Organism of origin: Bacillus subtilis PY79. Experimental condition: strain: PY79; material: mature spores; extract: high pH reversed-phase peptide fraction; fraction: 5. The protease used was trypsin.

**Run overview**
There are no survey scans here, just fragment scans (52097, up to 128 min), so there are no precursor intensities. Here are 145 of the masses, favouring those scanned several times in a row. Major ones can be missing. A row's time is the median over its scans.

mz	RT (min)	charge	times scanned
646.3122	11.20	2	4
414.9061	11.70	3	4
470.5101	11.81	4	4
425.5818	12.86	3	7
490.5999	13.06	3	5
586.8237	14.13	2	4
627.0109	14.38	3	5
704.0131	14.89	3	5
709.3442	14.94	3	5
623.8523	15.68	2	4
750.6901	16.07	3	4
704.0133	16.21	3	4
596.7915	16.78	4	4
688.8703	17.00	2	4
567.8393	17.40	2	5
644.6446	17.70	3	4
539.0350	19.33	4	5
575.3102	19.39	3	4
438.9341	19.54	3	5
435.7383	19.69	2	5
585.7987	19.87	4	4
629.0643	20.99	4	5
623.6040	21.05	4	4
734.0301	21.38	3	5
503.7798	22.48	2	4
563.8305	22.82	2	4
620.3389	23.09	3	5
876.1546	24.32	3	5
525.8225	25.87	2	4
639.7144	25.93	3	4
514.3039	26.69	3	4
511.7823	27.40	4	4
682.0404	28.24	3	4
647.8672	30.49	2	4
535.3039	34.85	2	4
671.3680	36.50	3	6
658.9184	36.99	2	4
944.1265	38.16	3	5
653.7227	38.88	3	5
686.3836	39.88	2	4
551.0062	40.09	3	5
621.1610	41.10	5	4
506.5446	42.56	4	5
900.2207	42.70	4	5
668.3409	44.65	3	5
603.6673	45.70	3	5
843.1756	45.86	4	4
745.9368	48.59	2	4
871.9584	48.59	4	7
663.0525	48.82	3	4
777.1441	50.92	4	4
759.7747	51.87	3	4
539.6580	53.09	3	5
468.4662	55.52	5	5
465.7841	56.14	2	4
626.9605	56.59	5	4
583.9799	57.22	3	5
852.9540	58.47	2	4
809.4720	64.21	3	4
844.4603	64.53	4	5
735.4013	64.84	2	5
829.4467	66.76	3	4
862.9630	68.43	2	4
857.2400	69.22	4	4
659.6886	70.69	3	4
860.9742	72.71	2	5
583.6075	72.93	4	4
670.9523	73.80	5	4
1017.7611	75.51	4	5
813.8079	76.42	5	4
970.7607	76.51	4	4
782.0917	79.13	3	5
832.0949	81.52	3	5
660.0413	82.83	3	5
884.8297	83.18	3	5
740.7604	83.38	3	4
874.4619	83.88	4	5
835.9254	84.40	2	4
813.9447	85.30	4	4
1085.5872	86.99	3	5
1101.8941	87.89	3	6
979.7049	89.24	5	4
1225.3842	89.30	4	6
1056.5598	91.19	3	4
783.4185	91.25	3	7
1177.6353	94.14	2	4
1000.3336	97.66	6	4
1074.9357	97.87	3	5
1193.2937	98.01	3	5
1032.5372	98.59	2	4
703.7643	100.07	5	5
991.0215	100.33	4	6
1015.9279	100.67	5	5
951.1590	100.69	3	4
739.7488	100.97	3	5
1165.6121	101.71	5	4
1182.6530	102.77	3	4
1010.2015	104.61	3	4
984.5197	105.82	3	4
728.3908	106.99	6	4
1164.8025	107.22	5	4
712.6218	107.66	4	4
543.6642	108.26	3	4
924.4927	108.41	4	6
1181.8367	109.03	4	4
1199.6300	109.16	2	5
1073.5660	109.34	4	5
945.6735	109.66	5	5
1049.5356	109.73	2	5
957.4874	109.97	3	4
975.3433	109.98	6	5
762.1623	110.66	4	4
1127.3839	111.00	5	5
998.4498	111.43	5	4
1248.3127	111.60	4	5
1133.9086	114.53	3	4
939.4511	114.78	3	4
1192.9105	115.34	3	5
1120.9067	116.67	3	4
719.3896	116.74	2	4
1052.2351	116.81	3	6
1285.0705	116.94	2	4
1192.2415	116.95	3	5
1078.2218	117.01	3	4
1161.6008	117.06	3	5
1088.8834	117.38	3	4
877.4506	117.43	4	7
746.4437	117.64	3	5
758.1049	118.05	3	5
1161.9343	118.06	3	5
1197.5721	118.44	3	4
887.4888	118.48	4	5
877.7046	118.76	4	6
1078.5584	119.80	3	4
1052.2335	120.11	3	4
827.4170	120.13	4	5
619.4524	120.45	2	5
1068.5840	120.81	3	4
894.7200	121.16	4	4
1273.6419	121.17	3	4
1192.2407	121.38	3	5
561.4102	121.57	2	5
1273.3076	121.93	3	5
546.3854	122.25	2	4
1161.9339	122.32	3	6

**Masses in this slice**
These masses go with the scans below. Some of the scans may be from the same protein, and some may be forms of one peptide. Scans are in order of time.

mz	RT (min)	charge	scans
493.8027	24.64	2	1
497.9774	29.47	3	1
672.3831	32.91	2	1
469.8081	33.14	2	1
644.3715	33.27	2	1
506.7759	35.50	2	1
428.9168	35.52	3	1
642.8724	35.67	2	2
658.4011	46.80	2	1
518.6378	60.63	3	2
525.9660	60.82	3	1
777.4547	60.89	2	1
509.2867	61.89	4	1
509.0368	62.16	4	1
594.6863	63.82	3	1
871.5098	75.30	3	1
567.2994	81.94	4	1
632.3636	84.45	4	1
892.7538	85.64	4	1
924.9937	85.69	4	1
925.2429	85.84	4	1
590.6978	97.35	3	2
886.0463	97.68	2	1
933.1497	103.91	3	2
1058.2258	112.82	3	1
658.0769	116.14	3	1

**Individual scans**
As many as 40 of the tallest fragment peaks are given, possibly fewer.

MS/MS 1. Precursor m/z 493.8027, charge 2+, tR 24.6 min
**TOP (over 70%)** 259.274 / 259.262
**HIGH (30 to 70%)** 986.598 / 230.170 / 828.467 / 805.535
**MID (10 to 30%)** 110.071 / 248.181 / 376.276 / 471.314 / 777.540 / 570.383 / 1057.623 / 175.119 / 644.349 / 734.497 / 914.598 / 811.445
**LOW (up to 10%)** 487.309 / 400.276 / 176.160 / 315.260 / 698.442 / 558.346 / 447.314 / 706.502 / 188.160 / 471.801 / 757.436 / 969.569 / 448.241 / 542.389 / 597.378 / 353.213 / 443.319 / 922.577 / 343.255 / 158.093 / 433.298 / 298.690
Identified fragments: 175.12: y1 +R | 644.35: y6 | 343.26: b1 +[TMT6plex]-L | 400.28: b2 +G | 471.31: b3 +A | 570.38: b4 +V | 698.44: b5 +Q | 158.09: y1-NH3 | 315.26: a1 | 443.32: a3 | 542.39: a4 | 986.60: p | 230.17: intact tag
Proposed peptide: [TMT6plex]-LGAVQNR
Chance of being right: 0.90
Also possible: none found

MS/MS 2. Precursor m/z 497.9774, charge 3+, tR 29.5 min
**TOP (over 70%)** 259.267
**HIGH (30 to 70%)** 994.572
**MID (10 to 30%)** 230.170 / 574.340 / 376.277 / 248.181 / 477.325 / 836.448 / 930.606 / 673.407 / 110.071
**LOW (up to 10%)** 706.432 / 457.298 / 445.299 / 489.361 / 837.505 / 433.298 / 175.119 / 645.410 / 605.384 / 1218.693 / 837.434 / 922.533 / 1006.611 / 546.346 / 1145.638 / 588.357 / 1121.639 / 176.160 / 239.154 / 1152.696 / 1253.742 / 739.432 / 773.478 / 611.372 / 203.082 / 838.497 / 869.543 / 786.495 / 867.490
Identified fragments: 376.28: y1 +K[TMT6plex] | 477.33: y2 +T | 605.38: y3 +Q | 706.43: y4 +T | 445.30: b2 +SK[TMT6plex] | 574.34: b3 +E | 673.41: b4 +V | 786.50: b5 +L | 588.36: y3-NH3 | 546.35: a3 | 230.17: intact tag
Proposed peptide: SK[TMT6plex]EVLTQTK[TMT6plex]
Chance of being right: 0.99
Also possible: none found

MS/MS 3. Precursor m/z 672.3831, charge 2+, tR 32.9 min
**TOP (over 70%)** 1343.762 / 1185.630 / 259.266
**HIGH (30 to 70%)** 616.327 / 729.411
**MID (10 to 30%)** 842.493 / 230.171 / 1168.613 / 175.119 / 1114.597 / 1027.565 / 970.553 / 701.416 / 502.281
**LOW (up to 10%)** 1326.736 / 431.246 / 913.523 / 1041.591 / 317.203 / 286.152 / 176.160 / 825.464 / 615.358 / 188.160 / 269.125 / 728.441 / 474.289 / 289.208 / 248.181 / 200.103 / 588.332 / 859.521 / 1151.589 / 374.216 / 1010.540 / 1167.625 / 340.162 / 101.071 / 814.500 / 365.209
Identified fragments: 175.12: y1 +R | 374.22: y3 +AQ | 615.36: y5 +LQ | 728.44: y6 +L | 913.52: y8 +AN | 1027.57: y9 +N | 317.20: b1 +[TMT6plex]-S | 431.25: b2 +N | 502.28: b3 +A | 616.33: b4 +N | 729.41: b5 +L | 842.49: b6 +L | 970.55: b7 +Q | 1041.59: b8 +A | 286.15: y2-NH3 | 1010.54: y9-NH3 | 825.46: b6-NH3 | 289.21: a1 | 474.29: a3 | 588.33: a4 | 701.42: a5 | 814.50: a6 | 1343.76: p | 101.07: imm Q | 230.17: intact tag
Proposed peptide: [TMT6plex]-SNANLLQAQR
Chance of being right: 0.99
Also possible: none found

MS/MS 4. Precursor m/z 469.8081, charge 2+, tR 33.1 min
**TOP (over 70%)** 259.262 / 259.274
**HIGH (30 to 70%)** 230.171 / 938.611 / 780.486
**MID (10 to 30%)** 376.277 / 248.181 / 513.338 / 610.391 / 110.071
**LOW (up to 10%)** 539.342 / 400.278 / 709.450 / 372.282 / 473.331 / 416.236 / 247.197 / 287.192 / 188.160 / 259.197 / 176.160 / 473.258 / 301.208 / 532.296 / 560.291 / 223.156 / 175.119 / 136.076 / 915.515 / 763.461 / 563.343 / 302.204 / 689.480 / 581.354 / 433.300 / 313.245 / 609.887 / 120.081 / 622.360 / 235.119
Identified fragments: none made
Proposed peptide: not identified

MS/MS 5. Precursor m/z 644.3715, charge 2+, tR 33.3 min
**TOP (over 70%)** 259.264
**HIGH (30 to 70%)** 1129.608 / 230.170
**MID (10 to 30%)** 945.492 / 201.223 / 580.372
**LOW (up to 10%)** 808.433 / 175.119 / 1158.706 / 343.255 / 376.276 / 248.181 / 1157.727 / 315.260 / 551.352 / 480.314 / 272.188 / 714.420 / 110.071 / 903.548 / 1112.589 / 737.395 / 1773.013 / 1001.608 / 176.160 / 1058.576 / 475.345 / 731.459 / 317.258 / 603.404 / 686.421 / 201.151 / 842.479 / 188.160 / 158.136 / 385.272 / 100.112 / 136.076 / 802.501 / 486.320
Identified fragments: 175.12: y1 +R | 737.40: y6 | 808.43: y7 +A | 945.49: y8 +H | 343.26: b1 +[TMT6plex]-L | 480.31: b2 +H | 551.35: b3 +A | 714.42: b4 +Y | 842.48: b5 +Q | 315.26: a1 | 686.42: a4 | 110.07: imm H | 136.08: imm Y | 230.17: intact tag
Proposed peptide: [TMT6plex]-LHAYQTGLR
Chance of being right: 0.99
Also possible: none found

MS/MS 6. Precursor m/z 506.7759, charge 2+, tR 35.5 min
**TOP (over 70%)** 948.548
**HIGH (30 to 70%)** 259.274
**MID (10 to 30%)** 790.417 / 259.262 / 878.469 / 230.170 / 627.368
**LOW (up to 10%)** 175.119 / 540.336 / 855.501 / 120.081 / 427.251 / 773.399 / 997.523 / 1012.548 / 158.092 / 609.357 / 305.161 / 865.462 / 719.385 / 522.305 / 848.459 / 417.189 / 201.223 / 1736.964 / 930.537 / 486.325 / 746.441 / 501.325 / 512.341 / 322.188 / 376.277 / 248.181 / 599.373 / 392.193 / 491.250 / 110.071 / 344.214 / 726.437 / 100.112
Identified fragments: 175.12: y1 +R | 322.19: y2 +F | 522.31: y4 +LS | 344.21: b2 +[TMT6plex]-GG | 491.25: b3 +M[Oxidation] | 158.09: y1-NH3 | 305.16: y2-NH3 | 392.19: y3-NH3 | 427.25: b3-CH4SO | 540.34: b4-CH4SO | 627.37: b5-CH4SO | 1012.55: p | 120.08: imm F | 230.17: intact tag
Proposed peptide: [TMT6plex]-GGM[Oxidation]LSFR
Chance of being right: 0.90
Also possible: none found

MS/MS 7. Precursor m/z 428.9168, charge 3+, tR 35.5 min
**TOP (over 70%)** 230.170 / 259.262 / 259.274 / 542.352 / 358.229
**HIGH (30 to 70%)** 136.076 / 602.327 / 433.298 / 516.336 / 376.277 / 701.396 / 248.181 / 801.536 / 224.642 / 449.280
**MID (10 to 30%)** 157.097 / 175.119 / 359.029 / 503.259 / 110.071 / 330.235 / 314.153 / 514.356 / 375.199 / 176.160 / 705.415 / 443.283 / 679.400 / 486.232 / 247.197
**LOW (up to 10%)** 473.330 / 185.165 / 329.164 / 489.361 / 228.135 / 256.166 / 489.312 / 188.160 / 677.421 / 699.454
Identified fragments: 376.28: y1 +K[TMT6plex] | 433.30: y2 +G | 358.23: b1 +[TMT6plex]-Q | 542.35: b3 +AL | 705.42: b4 +Y | 516.34: y3-CH4SO | 679.40: y4-CH4SO | 330.24: a1 | 514.36: a3 | 677.42: a4 | 136.08: imm Y | 230.17: intact tag
Proposed peptide: [TMT6plex]-QALYM[Oxidation]GK[TMT6plex]
Chance of being right: 0.98
Also possible: none found

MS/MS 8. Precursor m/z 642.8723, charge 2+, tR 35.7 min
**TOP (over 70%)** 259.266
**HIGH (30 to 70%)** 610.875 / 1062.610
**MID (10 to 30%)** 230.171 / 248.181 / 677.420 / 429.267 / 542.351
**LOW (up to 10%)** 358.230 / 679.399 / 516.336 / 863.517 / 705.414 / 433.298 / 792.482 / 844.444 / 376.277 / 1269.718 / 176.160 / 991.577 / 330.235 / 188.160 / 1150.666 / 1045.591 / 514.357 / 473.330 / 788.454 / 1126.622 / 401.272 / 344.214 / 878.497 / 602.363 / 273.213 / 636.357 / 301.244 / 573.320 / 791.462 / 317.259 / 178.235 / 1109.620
The same neutral mass as scan 7, in a different charge state and at about the same time. Shared peaks include scan 7's b1, b3, b4, y1 and y2.
Identified fragments: 376.28: y1 +K[TMT6plex] | 433.30: y2 +G | 358.23: b1 +[TMT6plex]-Q | 429.27: b2 +A | 542.35: b3 +L | 705.41: b4 +Y | 516.34: y3-CH4SO | 679.40: y4-CH4SO | 792.48: y5-CH4SO | 863.52: y6-CH4SO | 788.45: b5-CH4SO | 330.24: a1 | 401.27: a2 | 514.36: a3 | 677.42: a4 | 610.88: p-CH4SO^2 | 230.17: intact tag
Proposed peptide: [TMT6plex]-QALYM[Oxidation]GK[TMT6plex]
Chance of being right: 0.99
Also possible: none found

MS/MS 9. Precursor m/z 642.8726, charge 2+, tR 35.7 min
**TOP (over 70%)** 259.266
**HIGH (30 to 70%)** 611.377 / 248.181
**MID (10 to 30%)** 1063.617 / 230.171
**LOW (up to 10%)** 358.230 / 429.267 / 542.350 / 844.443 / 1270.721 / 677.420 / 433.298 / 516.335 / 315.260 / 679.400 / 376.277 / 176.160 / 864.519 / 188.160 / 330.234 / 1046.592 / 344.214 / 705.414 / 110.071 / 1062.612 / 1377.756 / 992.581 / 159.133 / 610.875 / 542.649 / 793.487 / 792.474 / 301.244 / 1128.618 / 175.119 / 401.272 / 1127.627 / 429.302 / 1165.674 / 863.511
Same precursor as scan 8 and at about the same time. Shared peaks include scan 8's b1, b2, b3, b4, y1 and y2.
Identified fragments: 376.28: y1 +K[TMT6plex] | 433.30: y2 +G | 358.23: b1 +[TMT6plex]-Q | 429.27: b2 +A | 542.35: b3 +L | 705.41: b4 +Y | 516.34: y3-CH4SO | 679.40: y4-CH4SO | 330.23: a1 | 401.27: a2 | 677.42: a4 | 610.88: p-CH4SO^2 | 230.17: intact tag
Proposed peptide: [TMT6plex]-QALYM[Oxidation]GK[TMT6plex]
Chance of being right: 0.90
Also possible: none found

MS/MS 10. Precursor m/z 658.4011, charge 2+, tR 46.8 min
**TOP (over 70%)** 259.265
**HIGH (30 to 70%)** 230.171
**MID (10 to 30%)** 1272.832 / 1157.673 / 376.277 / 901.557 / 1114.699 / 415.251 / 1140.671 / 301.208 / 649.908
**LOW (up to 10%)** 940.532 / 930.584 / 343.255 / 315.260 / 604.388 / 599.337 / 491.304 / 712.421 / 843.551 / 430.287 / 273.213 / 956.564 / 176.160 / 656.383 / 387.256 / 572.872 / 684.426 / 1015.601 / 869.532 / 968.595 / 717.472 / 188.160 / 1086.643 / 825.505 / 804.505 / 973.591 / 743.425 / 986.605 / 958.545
Identified fragments: 376.28: y1 +K[TMT6plex] | 491.30: y2 +D | 604.39: y3 +L | 717.47: y4 +L | 804.51: y5 +S | 901.56: y6 +P | 1015.60: y7 +N | 301.21: b1 +[TMT6plex]-A | 415.25: b2 +N | 599.34: b4 +PS | 712.42: b5 +L | 825.51: b6 +L | 940.53: b7 +D | 273.21: a1 | 387.26: a2 | 684.43: a5 | 230.17: intact tag
Proposed peptide: [TMT6plex]-ANPSLLDK[TMT6plex]
Chance of being right: 0.99
Also possible: none found

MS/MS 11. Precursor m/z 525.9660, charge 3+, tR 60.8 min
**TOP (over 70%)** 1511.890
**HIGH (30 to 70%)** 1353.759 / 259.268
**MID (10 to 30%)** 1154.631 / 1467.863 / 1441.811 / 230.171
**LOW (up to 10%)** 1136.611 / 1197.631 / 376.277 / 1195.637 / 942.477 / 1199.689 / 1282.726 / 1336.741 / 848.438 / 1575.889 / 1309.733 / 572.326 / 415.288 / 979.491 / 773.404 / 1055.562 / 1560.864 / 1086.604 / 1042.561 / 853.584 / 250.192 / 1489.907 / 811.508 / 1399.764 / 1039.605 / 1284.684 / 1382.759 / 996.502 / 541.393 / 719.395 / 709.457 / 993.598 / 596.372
Identified fragments: 376.28: y1 +K[TMT6plex] | 773.40: y4 +PYD[Cation:Na] | 1086.60: y7 +VIT | 1199.69: y8 +L | 1136.61: b8-CH4SO | 1575.89: p | 230.17: intact tag
Proposed peptide: [TMT6plex]-M[Oxidation]LVITPYDK[TMT6plex] plus a sodium ion in place of a proton (+21.982 Da), site not determined
Chance of being right: 0.35
Also possible: none found

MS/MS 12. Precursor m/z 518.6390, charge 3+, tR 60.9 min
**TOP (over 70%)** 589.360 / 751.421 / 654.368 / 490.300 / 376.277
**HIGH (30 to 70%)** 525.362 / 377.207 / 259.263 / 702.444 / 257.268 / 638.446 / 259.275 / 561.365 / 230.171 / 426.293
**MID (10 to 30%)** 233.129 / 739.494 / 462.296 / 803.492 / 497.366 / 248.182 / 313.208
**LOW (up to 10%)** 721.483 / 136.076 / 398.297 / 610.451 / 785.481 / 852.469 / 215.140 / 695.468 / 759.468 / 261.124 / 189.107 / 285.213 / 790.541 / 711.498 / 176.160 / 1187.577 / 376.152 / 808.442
Identified fragments: 376.28: y1 +K[TMT6plex] | 654.37: y3 +YD | 751.42: y4 +P | 852.47: y5 +T | 377.21: b1 +[TMT6plex]-M[Oxidation] | 589.36: b3 +LV | 702.44: b4 +I | 803.49: b5 +T | 426.29: b2-CH4SO | 525.36: b3-CH4SO | 638.45: b4-CH4SO | 739.49: b5-CH4SO | 785.48: b5-H2O | 462.30: a2 | 561.37: a3 | 215.14: internal IT | 233.13: internal PY-CO | 261.12: internal PY | 376.15: internal PYD | 136.08: imm Y | 230.17: intact tag
Proposed peptide: [TMT6plex]-M[Oxidation]LVITPYDK[TMT6plex]
Chance of being right: 0.99
Also possible: none found

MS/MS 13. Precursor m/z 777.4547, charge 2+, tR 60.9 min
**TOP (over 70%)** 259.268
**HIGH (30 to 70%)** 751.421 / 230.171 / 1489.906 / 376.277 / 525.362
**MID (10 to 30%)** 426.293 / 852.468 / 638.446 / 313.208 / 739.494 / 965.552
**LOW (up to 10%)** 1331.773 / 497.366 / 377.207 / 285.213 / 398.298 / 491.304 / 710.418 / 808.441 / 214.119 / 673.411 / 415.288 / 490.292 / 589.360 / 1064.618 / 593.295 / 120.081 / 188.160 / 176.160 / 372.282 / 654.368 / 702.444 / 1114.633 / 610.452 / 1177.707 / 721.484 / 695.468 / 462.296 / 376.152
Same neutral mass as scan 12, at another charge and at about the same time. The peaks in common include scan 12's b1, b3, b4, y1, y3, y4 and y5.
Identified fragments: 376.28: y1 +K[TMT6plex] | 491.30: y2 +D | 654.37: y3 +Y | 751.42: y4 +P | 852.47: y5 +T | 965.55: y6 +I | 1064.62: y7 +V | 1177.71: y8 +L | 377.21: b1 +[TMT6plex]-M[Oxidation] | 490.29: b2 +L | 589.36: b3 +V | 702.44: b4 +I | 426.29: b2-CH4SO | 525.36: b3-CH4SO | 638.45: b4-CH4SO | 739.49: b5-CH4SO | 1114.63: b8-CH4SO | 462.30: a2 | 376.15: internal PYD | 230.17: intact tag
Proposed peptide: [TMT6plex]-M[Oxidation]LVITPYDK[TMT6plex]
Chance of being right: 0.99
Also possible: none found

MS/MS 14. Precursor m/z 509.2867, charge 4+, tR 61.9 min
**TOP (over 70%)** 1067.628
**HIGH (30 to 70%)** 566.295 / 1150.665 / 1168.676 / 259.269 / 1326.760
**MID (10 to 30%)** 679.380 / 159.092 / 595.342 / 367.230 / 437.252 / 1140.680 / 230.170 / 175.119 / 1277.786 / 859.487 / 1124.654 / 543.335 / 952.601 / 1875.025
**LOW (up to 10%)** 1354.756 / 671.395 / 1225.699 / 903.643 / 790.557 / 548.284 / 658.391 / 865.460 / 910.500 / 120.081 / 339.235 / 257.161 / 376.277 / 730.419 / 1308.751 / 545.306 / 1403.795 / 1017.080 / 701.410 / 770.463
Identified fragments: 175.12: y1 +R | 437.25: y3 +YV | 566.30: y4 +E | 679.38: y5 +I | 865.46: y6 +W | 367.23: b1 +[TMT6plex]-H | 595.34: b3 +LD | 952.60: b4 +K[TMT6plex] | 1067.63: b5 +D | 1168.68: b6 +T | 1354.76: b7 +W | 257.16: y2-NH3 | 548.28: y4-H2O | 1150.67: b6-H2O | 339.24: a1 | 1140.68: a6 | 1326.76: a7 | 701.41: internal LDK[TMT6plex]D | 159.09: imm W | 230.17: intact tag
Proposed peptide: [TMT6plex]-HLDK[TMT6plex]DTWIEYVR picked at isotope +1
Chance of being right: 0.99
Also possible: none found

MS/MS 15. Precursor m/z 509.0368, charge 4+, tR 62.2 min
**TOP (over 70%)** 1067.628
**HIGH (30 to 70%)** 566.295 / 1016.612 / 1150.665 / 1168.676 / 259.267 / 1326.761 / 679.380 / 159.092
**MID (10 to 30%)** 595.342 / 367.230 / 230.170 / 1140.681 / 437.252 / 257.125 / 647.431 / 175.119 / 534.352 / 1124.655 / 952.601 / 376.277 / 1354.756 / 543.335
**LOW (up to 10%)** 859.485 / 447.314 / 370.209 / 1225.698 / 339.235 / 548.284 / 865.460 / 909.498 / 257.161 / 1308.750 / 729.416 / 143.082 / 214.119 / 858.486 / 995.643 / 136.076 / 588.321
Identified fragments: 175.12: y1 +R | 437.25: y3 +YV | 566.30: y4 +E | 679.38: y5 +I | 865.46: y6 +W | 367.23: b1 +[TMT6plex]-H | 595.34: b3 +LD | 952.60: b4 +K[TMT6plex] | 1067.63: b5 +D | 1168.68: b6 +T | 1354.76: b7 +W | 257.16: y2-NH3 | 548.28: y4-H2O | 1150.67: b6-H2O | 339.24: a1 | 1140.68: a6 | 1326.76: a7 | 588.32: internal DK[TMT6plex]D | 136.08: imm Y | 159.09: imm W | 230.17: intact tag
Proposed peptide: [TMT6plex]-HLDK[TMT6plex]DTWIEYVR
Chance of being right: 0.99
Also possible: none found

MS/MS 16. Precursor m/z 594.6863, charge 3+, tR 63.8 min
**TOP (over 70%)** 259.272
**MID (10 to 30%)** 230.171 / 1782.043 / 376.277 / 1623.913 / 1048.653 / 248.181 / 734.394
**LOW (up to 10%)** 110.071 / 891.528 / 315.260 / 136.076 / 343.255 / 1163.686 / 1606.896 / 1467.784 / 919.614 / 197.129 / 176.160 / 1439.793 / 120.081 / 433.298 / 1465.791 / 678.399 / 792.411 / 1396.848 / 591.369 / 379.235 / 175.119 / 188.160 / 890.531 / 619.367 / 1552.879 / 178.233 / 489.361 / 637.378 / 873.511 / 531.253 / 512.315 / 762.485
Identified fragments: 376.28: y1 +K[TMT6plex] | 919.61: y3 +WK[TMT6plex] | 1048.65: y4 +E | 1163.69: y5 +N[Deamidated] | 1439.79: y7 +FE | 343.26: b1 +[TMT6plex]-L | 619.37: b3 +FE | 734.39: b4 +N[Deamidated] | 315.26: a1 | 591.37: a3 | 891.53: p^2 | 1782.04: p | 120.08: imm F | 230.17: intact tag
Proposed peptide: [TMT6plex]-LFEN[Deamidated]EWK[TMT6plex]K[TMT6plex]
Chance of being right: 0.99
Also possible: none found

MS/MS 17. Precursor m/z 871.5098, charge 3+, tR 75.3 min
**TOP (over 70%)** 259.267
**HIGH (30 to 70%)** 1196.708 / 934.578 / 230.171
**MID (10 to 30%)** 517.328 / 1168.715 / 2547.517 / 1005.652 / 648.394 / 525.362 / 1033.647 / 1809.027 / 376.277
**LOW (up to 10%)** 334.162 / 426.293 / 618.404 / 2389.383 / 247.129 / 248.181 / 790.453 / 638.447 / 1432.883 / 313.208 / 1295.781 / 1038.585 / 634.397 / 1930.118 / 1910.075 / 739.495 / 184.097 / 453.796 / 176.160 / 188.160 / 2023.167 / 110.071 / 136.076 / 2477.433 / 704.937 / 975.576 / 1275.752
Identified fragments: 376.28: y1 +K[TMT6plex] | 618.40: y3 +IE | 790.45: y5 +GD | 1432.88: y9 | 426.29: b2-CH4SO | 525.36: b3-CH4SO | 638.45: b4-CH4SO | 739.50: b5-CH4SO | 136.08: imm Y | 230.17: intact tag
Proposed peptide: [TMT6plex]-M[Oxidation]LVITPYDK[TMT6plex]TAIGDIEK[TMT6plex] picked at isotope +2
Chance of being right: 0.45
Also possible: none found

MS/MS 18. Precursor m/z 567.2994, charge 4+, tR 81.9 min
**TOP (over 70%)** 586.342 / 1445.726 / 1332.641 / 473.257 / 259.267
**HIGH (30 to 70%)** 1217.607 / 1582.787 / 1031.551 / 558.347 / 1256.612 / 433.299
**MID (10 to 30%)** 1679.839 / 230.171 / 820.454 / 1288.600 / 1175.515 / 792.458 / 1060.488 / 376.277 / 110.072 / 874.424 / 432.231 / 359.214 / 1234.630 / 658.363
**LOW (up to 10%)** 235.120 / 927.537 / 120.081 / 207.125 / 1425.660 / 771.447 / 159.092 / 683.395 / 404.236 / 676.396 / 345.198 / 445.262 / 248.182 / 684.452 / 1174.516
Identified fragments: none made
Proposed peptide: unassigned

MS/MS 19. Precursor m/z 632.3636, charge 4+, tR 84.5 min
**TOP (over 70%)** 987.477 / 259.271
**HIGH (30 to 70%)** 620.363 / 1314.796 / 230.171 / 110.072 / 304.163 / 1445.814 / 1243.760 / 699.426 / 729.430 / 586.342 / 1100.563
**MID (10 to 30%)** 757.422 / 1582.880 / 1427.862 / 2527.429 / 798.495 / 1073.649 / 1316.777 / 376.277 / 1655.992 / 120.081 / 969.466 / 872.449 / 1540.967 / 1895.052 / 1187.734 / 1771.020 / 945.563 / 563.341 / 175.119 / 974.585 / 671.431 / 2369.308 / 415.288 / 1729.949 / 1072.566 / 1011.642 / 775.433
Identified fragments: 175.12: y1 +R | 304.16: y2 +E | 974.59: y6 | 1073.65: y7 +V | 1243.76: y9 +GL | 1314.80: y10 +A | 1540.97: y12 +LL | 1655.99: y13 +D | 563.34: b3 +[TMT6plex]-YLG | 620.36: b4 +G | 757.42: b5 +H | 969.47: b7-NH3 | 729.43: a5 | 671.43: internal VVK[TMT6plex]D | 110.07: imm H | 230.17: intact tag
Proposed peptide: [TMT6plex]-YLGGHNDLLAGLVVVK[TMT6plex]DER
Chance of being right: 0.99
Also possible: none found

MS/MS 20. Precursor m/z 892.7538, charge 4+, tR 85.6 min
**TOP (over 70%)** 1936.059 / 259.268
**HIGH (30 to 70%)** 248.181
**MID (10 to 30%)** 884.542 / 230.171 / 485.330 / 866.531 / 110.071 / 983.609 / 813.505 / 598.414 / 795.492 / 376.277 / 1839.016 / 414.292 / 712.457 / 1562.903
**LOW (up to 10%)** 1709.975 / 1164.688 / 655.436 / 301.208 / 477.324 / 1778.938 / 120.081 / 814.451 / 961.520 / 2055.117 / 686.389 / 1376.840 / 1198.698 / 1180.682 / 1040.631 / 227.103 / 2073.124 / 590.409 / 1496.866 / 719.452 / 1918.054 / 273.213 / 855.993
Identified fragments: none made
Proposed peptide: none found

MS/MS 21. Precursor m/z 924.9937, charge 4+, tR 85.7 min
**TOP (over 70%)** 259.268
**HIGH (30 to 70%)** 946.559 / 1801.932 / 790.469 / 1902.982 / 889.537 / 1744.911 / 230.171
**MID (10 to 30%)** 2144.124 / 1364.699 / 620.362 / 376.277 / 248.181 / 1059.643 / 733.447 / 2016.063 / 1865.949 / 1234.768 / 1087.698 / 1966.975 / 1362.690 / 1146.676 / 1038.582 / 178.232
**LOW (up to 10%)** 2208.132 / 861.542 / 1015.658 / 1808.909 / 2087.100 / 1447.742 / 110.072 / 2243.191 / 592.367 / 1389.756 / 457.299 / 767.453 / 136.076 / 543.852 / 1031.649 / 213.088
Identified fragments: 376.28: y1 +K[TMT6plex] | 767.45: y4 +VYE | 1038.58: y6 +RD | 1364.70: y10 | 1808.91: y14 | 1966.98: y16 +TG | 2208.13: y19 +GAL | 457.30: b3 +[TMT6plex]-GIG | 620.36: b4 +Y | 733.45: b5 +L | 790.47: b6 +G | 889.54: b7 +V | 946.56: b8 +G | 1059.64: b9 +I | 1146.68: b10 +S | 1389.76: b13 +GGE | 1447.74: y11-CH4SO | 1744.91: y14-CH4SO | 1801.93: y15-CH4SO | 1902.98: y16-CH4SO | 2016.06: y17-CH4SO | 2087.10: y18-CH4SO | 2144.12: y19-CH4SO | 2243.19: y20-CH4SO | 592.37: a4 | 861.54: a7 | 1031.65: a9 | 136.08: imm Y | 230.17: intact tag
Proposed peptide: [TMT6plex]-GIGYLGVGISGGEVGALTGPSIM[Oxidation]PGGDRDVYEK[TMT6plex] picked at isotope +1
Chance of being right: 0.98
Also possible: none found

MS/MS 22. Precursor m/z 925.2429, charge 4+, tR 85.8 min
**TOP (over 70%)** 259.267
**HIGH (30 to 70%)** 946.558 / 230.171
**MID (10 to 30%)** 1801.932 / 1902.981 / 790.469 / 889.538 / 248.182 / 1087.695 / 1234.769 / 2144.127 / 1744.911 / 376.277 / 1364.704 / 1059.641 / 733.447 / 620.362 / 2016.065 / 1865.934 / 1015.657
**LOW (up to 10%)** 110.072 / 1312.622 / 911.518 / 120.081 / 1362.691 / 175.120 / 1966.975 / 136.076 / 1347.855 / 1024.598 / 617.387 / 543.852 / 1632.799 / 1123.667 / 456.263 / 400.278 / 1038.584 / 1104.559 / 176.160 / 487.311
Identified fragments: 376.28: y1 +K[TMT6plex] | 1038.58: y6 | 1364.70: y10 | 1865.93: y15 | 1966.98: y16 +T | 1104.56: y19^2 +GAL | 400.28: b2 +[TMT6plex]-GI | 620.36: b4 +GY | 733.45: b5 +L | 790.47: b6 +G | 889.54: b7 +V | 946.56: b8 +G | 1059.64: b9 +I | 487.31: y2-H2O | 1744.91: y14-CH4SO | 1801.93: y15-CH4SO | 1902.98: y16-CH4SO | 2016.07: y17-CH4SO | 2144.13: y19-CH4SO | 136.08: imm Y | 230.17: intact tag
Proposed peptide: [TMT6plex]-GIGYLGVGISGGEVGALTGPSIM[Oxidation]PGGDRDVYEK[TMT6plex] picked at isotope +2
Chance of being right: 0.90
Also possible: none found

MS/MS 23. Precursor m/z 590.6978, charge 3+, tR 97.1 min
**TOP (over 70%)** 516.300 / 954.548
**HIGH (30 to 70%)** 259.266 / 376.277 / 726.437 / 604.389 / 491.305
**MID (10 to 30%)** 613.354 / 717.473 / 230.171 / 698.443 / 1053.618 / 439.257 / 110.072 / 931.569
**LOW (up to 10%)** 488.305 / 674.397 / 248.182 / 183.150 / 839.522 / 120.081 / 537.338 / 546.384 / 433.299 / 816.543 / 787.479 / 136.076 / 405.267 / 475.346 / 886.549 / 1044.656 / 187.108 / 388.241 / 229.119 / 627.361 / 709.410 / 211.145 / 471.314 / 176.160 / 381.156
Identified fragments: 376.28: y1 +K[TMT6plex] | 491.31: y2 +D | 604.39: y3 +L | 717.47: y4 +I | 816.54: y5 +V | 931.57: y6 +D | 1044.66: y7 +I | 388.24: b2 +[TMT6plex]-TG | 516.30: b3 +Q | 613.35: b4 +P | 726.44: b5 +L | 839.52: b6 +I | 954.55: b7 +D | 1053.62: b8 +V | 709.41: b5-NH3 | 488.31: a3 | 698.44: a5 | 183.15: internal PL-CO | 211.15: internal PL | 229.12: internal ID | 439.26: internal PLID | 230.17: intact tag
Proposed peptide: [TMT6plex]-TGQPLIDVILDK[TMT6plex]
Chance of being right: 0.99
Also possible: none found

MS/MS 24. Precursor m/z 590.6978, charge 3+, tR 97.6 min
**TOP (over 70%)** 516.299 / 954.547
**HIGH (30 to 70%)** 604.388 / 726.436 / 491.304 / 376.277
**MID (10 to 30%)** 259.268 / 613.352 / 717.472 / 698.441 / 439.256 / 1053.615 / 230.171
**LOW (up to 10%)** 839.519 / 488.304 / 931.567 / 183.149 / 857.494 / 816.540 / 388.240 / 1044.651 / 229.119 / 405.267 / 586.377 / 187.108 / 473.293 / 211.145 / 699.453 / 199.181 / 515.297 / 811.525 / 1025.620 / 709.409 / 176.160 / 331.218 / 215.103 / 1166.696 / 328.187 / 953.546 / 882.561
Same precursor as scan 23. Recurring here: scan 23's b8, y1, y2, y3, y4, y5, y6 and y7.
Identified fragments: 376.28: y1 +K[TMT6plex] | 491.30: y2 +D | 604.39: y3 +L | 717.47: y4 +I | 816.54: y5 +V | 931.57: y6 +D | 1044.65: y7 +I | 331.22: b1 +[TMT6plex]-T | 388.24: b2 +G | 516.30: b3 +Q | 613.35: b4 +P | 726.44: b5 +L | 839.52: b6 +I | 954.55: b7 +D | 1053.62: b8 +V | 1166.70: b9 +I | 473.29: y2-H2O | 586.38: y3-H2O | 709.41: b5-NH3 | 488.30: a3 | 698.44: a5 | 811.53: a6 | 1025.62: a8 | 183.15: internal PL-CO | 187.11: internal DV-CO | 211.15: internal PL | 215.10: internal DV | 229.12: internal ID | 328.19: internal IDV | 439.26: internal PLID | 230.17: intact tag
Proposed peptide: [TMT6plex]-TGQPLIDVILDK[TMT6plex]
Chance of being right: 0.99
Also possible: none found

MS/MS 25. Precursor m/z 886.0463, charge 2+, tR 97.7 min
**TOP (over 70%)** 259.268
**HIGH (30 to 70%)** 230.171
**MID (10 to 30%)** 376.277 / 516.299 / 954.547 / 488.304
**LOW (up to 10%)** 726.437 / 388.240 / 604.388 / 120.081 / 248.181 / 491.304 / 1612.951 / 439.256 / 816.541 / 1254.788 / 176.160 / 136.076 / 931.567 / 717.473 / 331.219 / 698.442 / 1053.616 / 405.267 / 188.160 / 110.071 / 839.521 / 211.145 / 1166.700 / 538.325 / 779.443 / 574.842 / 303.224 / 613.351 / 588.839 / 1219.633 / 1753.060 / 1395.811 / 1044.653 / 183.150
Identified fragments: 376.28: y1 +K[TMT6plex] | 491.30: y2 +D | 604.39: y3 +L | 717.47: y4 +I | 816.54: y5 +V | 931.57: y6 +D | 1044.65: y7 +I | 1254.79: y9 +PL | 331.22: b1 +[TMT6plex]-T | 388.24: b2 +G | 516.30: b3 +Q | 613.35: b4 +P | 726.44: b5 +L | 839.52: b6 +I | 954.55: b7 +D | 1053.62: b8 +V | 1166.70: b9 +I | 303.22: a1 | 488.30: a3 | 698.44: a5 | 183.15: internal PL-CO | 211.15: internal PL | 439.26: internal PLID | 538.33: internal PLIDV | 230.17: intact tag
Proposed peptide: [TMT6plex]-TGQPLIDVILDK[TMT6plex] picked at isotope +1
Chance of being right: 0.99
Also possible: none found

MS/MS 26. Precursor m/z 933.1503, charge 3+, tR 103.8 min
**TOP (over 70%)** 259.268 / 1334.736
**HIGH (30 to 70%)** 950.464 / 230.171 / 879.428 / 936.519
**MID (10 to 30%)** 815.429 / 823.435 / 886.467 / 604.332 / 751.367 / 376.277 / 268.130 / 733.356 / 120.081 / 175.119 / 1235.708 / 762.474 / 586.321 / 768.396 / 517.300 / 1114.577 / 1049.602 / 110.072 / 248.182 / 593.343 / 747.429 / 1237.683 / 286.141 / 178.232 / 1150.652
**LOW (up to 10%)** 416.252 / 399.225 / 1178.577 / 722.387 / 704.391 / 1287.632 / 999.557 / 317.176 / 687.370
Identified fragments: 175.12: y1 +R | 593.34: y5 | 722.39: y6 +E | 823.44: y7 +T | 936.52: y8 +I | 1049.60: y9 +I | 1150.65: y10 +T | 1237.68: y11 +S | 1334.74: y12 +P | 416.25: b1 +[TMT6plex]-W | 517.30: b2 +T | 604.33: b3 +S | 751.37: b4 +M[Oxidation] | 879.43: b5 +Q | 950.46: b6 +A | 1178.58: b8 +ID | 586.32: b3-H2O | 687.37: b4-CH4SO | 733.36: b4-H2O | 815.43: b5-CH4SO | 886.47: b6-CH4SO | 999.56: b7-CH4SO | 1114.58: b8-CH4SO | 286.14: internal N[Deamidated]GI | 399.23: internal IPST | 120.08: imm F | 230.17: intact tag
Proposed peptide: [TMT6plex]-WTSM[Oxidation]QAIDN[Deamidated]GIPSTIITESLFAR
Chance of being right: 0.70
Also possible: [TMT6plex]-WTSM[Oxidation]QAIDNGIPSTIITESLFAR picked at isotope +1, probability 0.20

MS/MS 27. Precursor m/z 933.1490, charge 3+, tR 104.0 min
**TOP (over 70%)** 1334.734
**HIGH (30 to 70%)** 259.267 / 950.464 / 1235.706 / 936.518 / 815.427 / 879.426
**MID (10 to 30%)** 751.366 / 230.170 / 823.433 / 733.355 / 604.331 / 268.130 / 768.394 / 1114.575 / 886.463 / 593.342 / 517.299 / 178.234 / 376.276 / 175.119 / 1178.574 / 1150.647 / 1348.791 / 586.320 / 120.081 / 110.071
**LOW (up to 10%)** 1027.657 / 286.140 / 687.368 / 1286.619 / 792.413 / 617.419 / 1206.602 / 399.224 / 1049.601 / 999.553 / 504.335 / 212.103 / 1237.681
Identified fragments: 175.12: y1 +R | 593.34: y5 | 823.43: y7 +TE | 936.52: y8 +I | 1049.60: y9 +I | 1150.65: y10 +T | 1237.68: y11 +S | 1334.73: y12 +P | 517.30: b2 +[TMT6plex]-WT | 604.33: b3 +S | 751.37: b4 +M[Oxidation] | 879.43: b5 +Q | 950.46: b6 +A | 1178.57: b8 +ID | 586.32: b3-H2O | 687.37: b4-CH4SO | 733.36: b4-H2O | 815.43: b5-CH4SO | 886.46: b6-CH4SO | 999.55: b7-CH4SO | 1114.58: b8-CH4SO | 1286.62: b10-CH4SO | 286.14: internal N[Deamidated]GI | 399.22: internal IPST | 120.08: imm F | 230.17: intact tag
Proposed peptide: [TMT6plex]-WTSM[Oxidation]QAIDN[Deamidated]GIPSTIITESLFAR
Chance of being right: 0.80
Also possible: [TMT6plex]-WTSM[Oxidation]QAIDNGIPSTIITESLFAR picked at isotope +1, probability 0.10

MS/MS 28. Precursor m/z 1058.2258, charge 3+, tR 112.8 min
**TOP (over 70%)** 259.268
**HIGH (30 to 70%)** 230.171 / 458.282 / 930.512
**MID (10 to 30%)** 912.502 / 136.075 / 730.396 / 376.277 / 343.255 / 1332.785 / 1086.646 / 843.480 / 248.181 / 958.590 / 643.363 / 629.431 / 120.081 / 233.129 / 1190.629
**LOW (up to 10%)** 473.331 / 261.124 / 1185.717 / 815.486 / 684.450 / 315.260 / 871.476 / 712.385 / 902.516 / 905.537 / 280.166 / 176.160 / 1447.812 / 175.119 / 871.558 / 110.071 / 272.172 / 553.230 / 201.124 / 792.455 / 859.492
Identified fragments: 175.12: y1 +R | 272.17: y2 +P | 629.43: y3 +K[TMT6plex] | 871.56: y5 +LE | 958.59: y6 +S | 1086.65: y7 +Q | 1185.72: y8 +V | 1332.79: y9 +F | 1447.81: y10 +D | 343.26: b1 +[TMT6plex]-L | 458.28: b2 +D | 643.36: b4 +GQ | 730.40: b5 +S | 843.48: b6 +L | 930.51: b7 +S | 1190.63: b9 +PY | 712.39: b5-H2O | 912.50: b7-H2O | 315.26: a1 | 815.49: a6 | 902.52: a7 | 201.12: internal SL | 233.13: internal PY-CO | 261.12: internal PY | 553.23: internal PYYE | 120.08: imm F | 136.08: imm Y | 230.17: intact tag
Proposed peptide: [TMT6plex]-LDGQSLSPYYELEDFVQSLEK[TMT6plex]PR picked at isotope +1
Chance of being right: 0.99
Also possible: none found

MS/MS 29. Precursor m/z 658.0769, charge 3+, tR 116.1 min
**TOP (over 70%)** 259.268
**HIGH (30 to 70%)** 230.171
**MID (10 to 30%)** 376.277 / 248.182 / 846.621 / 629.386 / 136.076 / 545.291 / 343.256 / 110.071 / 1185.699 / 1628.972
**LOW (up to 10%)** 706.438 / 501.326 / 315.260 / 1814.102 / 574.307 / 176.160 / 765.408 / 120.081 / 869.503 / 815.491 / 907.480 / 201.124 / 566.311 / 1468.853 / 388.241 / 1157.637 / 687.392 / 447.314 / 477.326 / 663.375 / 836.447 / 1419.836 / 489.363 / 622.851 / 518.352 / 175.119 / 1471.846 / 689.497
Identified fragments: none made
Proposed peptide: not identified

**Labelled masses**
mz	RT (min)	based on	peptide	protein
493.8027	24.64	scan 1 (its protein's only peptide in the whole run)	[TMT6plex]-LGAVQNR	yvzB (or a close relative) (rests on one peptide)
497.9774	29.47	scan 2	SK[TMT6plex]EVLTQTK[TMT6plex]	frr
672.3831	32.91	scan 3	[TMT6plex]-SNANLLQAQR	gntZ
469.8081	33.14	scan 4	unknown	-
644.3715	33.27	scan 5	[TMT6plex]-LHAYQTGLR	gntZ
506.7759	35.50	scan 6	[TMT6plex]-GGM[Oxidation]LSFR	metI
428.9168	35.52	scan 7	[TMT6plex]-QALYM[Oxidation]GK[TMT6plex]	gntZ
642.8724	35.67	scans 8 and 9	[TMT6plex]-QALYM[Oxidation]GK[TMT6plex]	gntZ
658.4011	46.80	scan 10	[TMT6plex]-ANPSLLDK[TMT6plex]	frr
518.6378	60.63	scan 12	[TMT6plex]-M[Oxidation]LVITPYDK[TMT6plex]	frr
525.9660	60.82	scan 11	[TMT6plex]-M[Oxidation]LVITPYDK[TMT6plex] with a sodium ion in place of a proton (+21.982 Da); the site is not settled (only a guess)	frr, if the peptide is right
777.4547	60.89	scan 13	[TMT6plex]-M[Oxidation]LVITPYDK[TMT6plex]	frr
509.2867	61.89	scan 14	[TMT6plex]-HLDK[TMT6plex]DTWIEYVR picked at isotope +1	gntZ
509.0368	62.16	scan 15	[TMT6plex]-HLDK[TMT6plex]DTWIEYVR	gntZ
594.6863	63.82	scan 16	[TMT6plex]-LFEN[Deamidated]EWK[TMT6plex]K[TMT6plex]	metI
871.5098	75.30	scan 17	[TMT6plex]-M[Oxidation]LVITPYDK[TMT6plex]TAIGDIEK[TMT6plex] picked at isotope +2 (only a guess)	frr, if the peptide is right
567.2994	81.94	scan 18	unknown	-
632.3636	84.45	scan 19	[TMT6plex]-YLGGHNDLLAGLVVVK[TMT6plex]DER	metI
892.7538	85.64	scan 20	unknown	-
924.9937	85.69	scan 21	[TMT6plex]-GIGYLGVGISGGEVGALTGPSIM[Oxidation]PGGDRDVYEK[TMT6plex] picked at isotope +1	gntZ
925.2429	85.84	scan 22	[TMT6plex]-GIGYLGVGISGGEVGALTGPSIM[Oxidation]PGGDRDVYEK[TMT6plex] picked at isotope +2	gntZ
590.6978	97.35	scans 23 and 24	[TMT6plex]-TGQPLIDVILDK[TMT6plex]	gntZ
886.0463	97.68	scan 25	[TMT6plex]-TGQPLIDVILDK[TMT6plex] picked at isotope +1	gntZ
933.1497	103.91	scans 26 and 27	[TMT6plex]-WTSM[Oxidation]QAIDN[Deamidated]GIPSTIITESLFAR (uncertain)	gntZ
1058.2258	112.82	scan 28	[TMT6plex]-LDGQSLSPYYELEDFVQSLEK[TMT6plex]PR picked at isotope +1	gntZ
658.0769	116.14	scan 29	unknown	-

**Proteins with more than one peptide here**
- Scans 2, 10, 12 and 13: 3 peptides of Ribosome-recycling factor (frr, P81101). These scans cover residues 2-10, 32-39 and 64-72 of its 185 residues. Scans 11 and 17 may belong here too.
- Scans 3, 5, 7, 8, 9, 14, 15, 21, 22, 23, 24, 25, 26, 27 and 28: 8 peptides of 6-phosphogluconate dehydrogenase, NAD(+)-dependent, decarboxylating (gntZ, P12013). These scans cover residues 45-67, 118-150, 244-255, 264-286, 311-329, 397-405 and 436-445 of its 468 residues.
- Scans 6, 16 and 19: 3 peptides of Cystathionine gamma-synthase/O-acetylhomoserine (thiol)-lyase (metI, O31631). These scans cover residues 106-113, 198-216 and 280-286 of its 373 residues.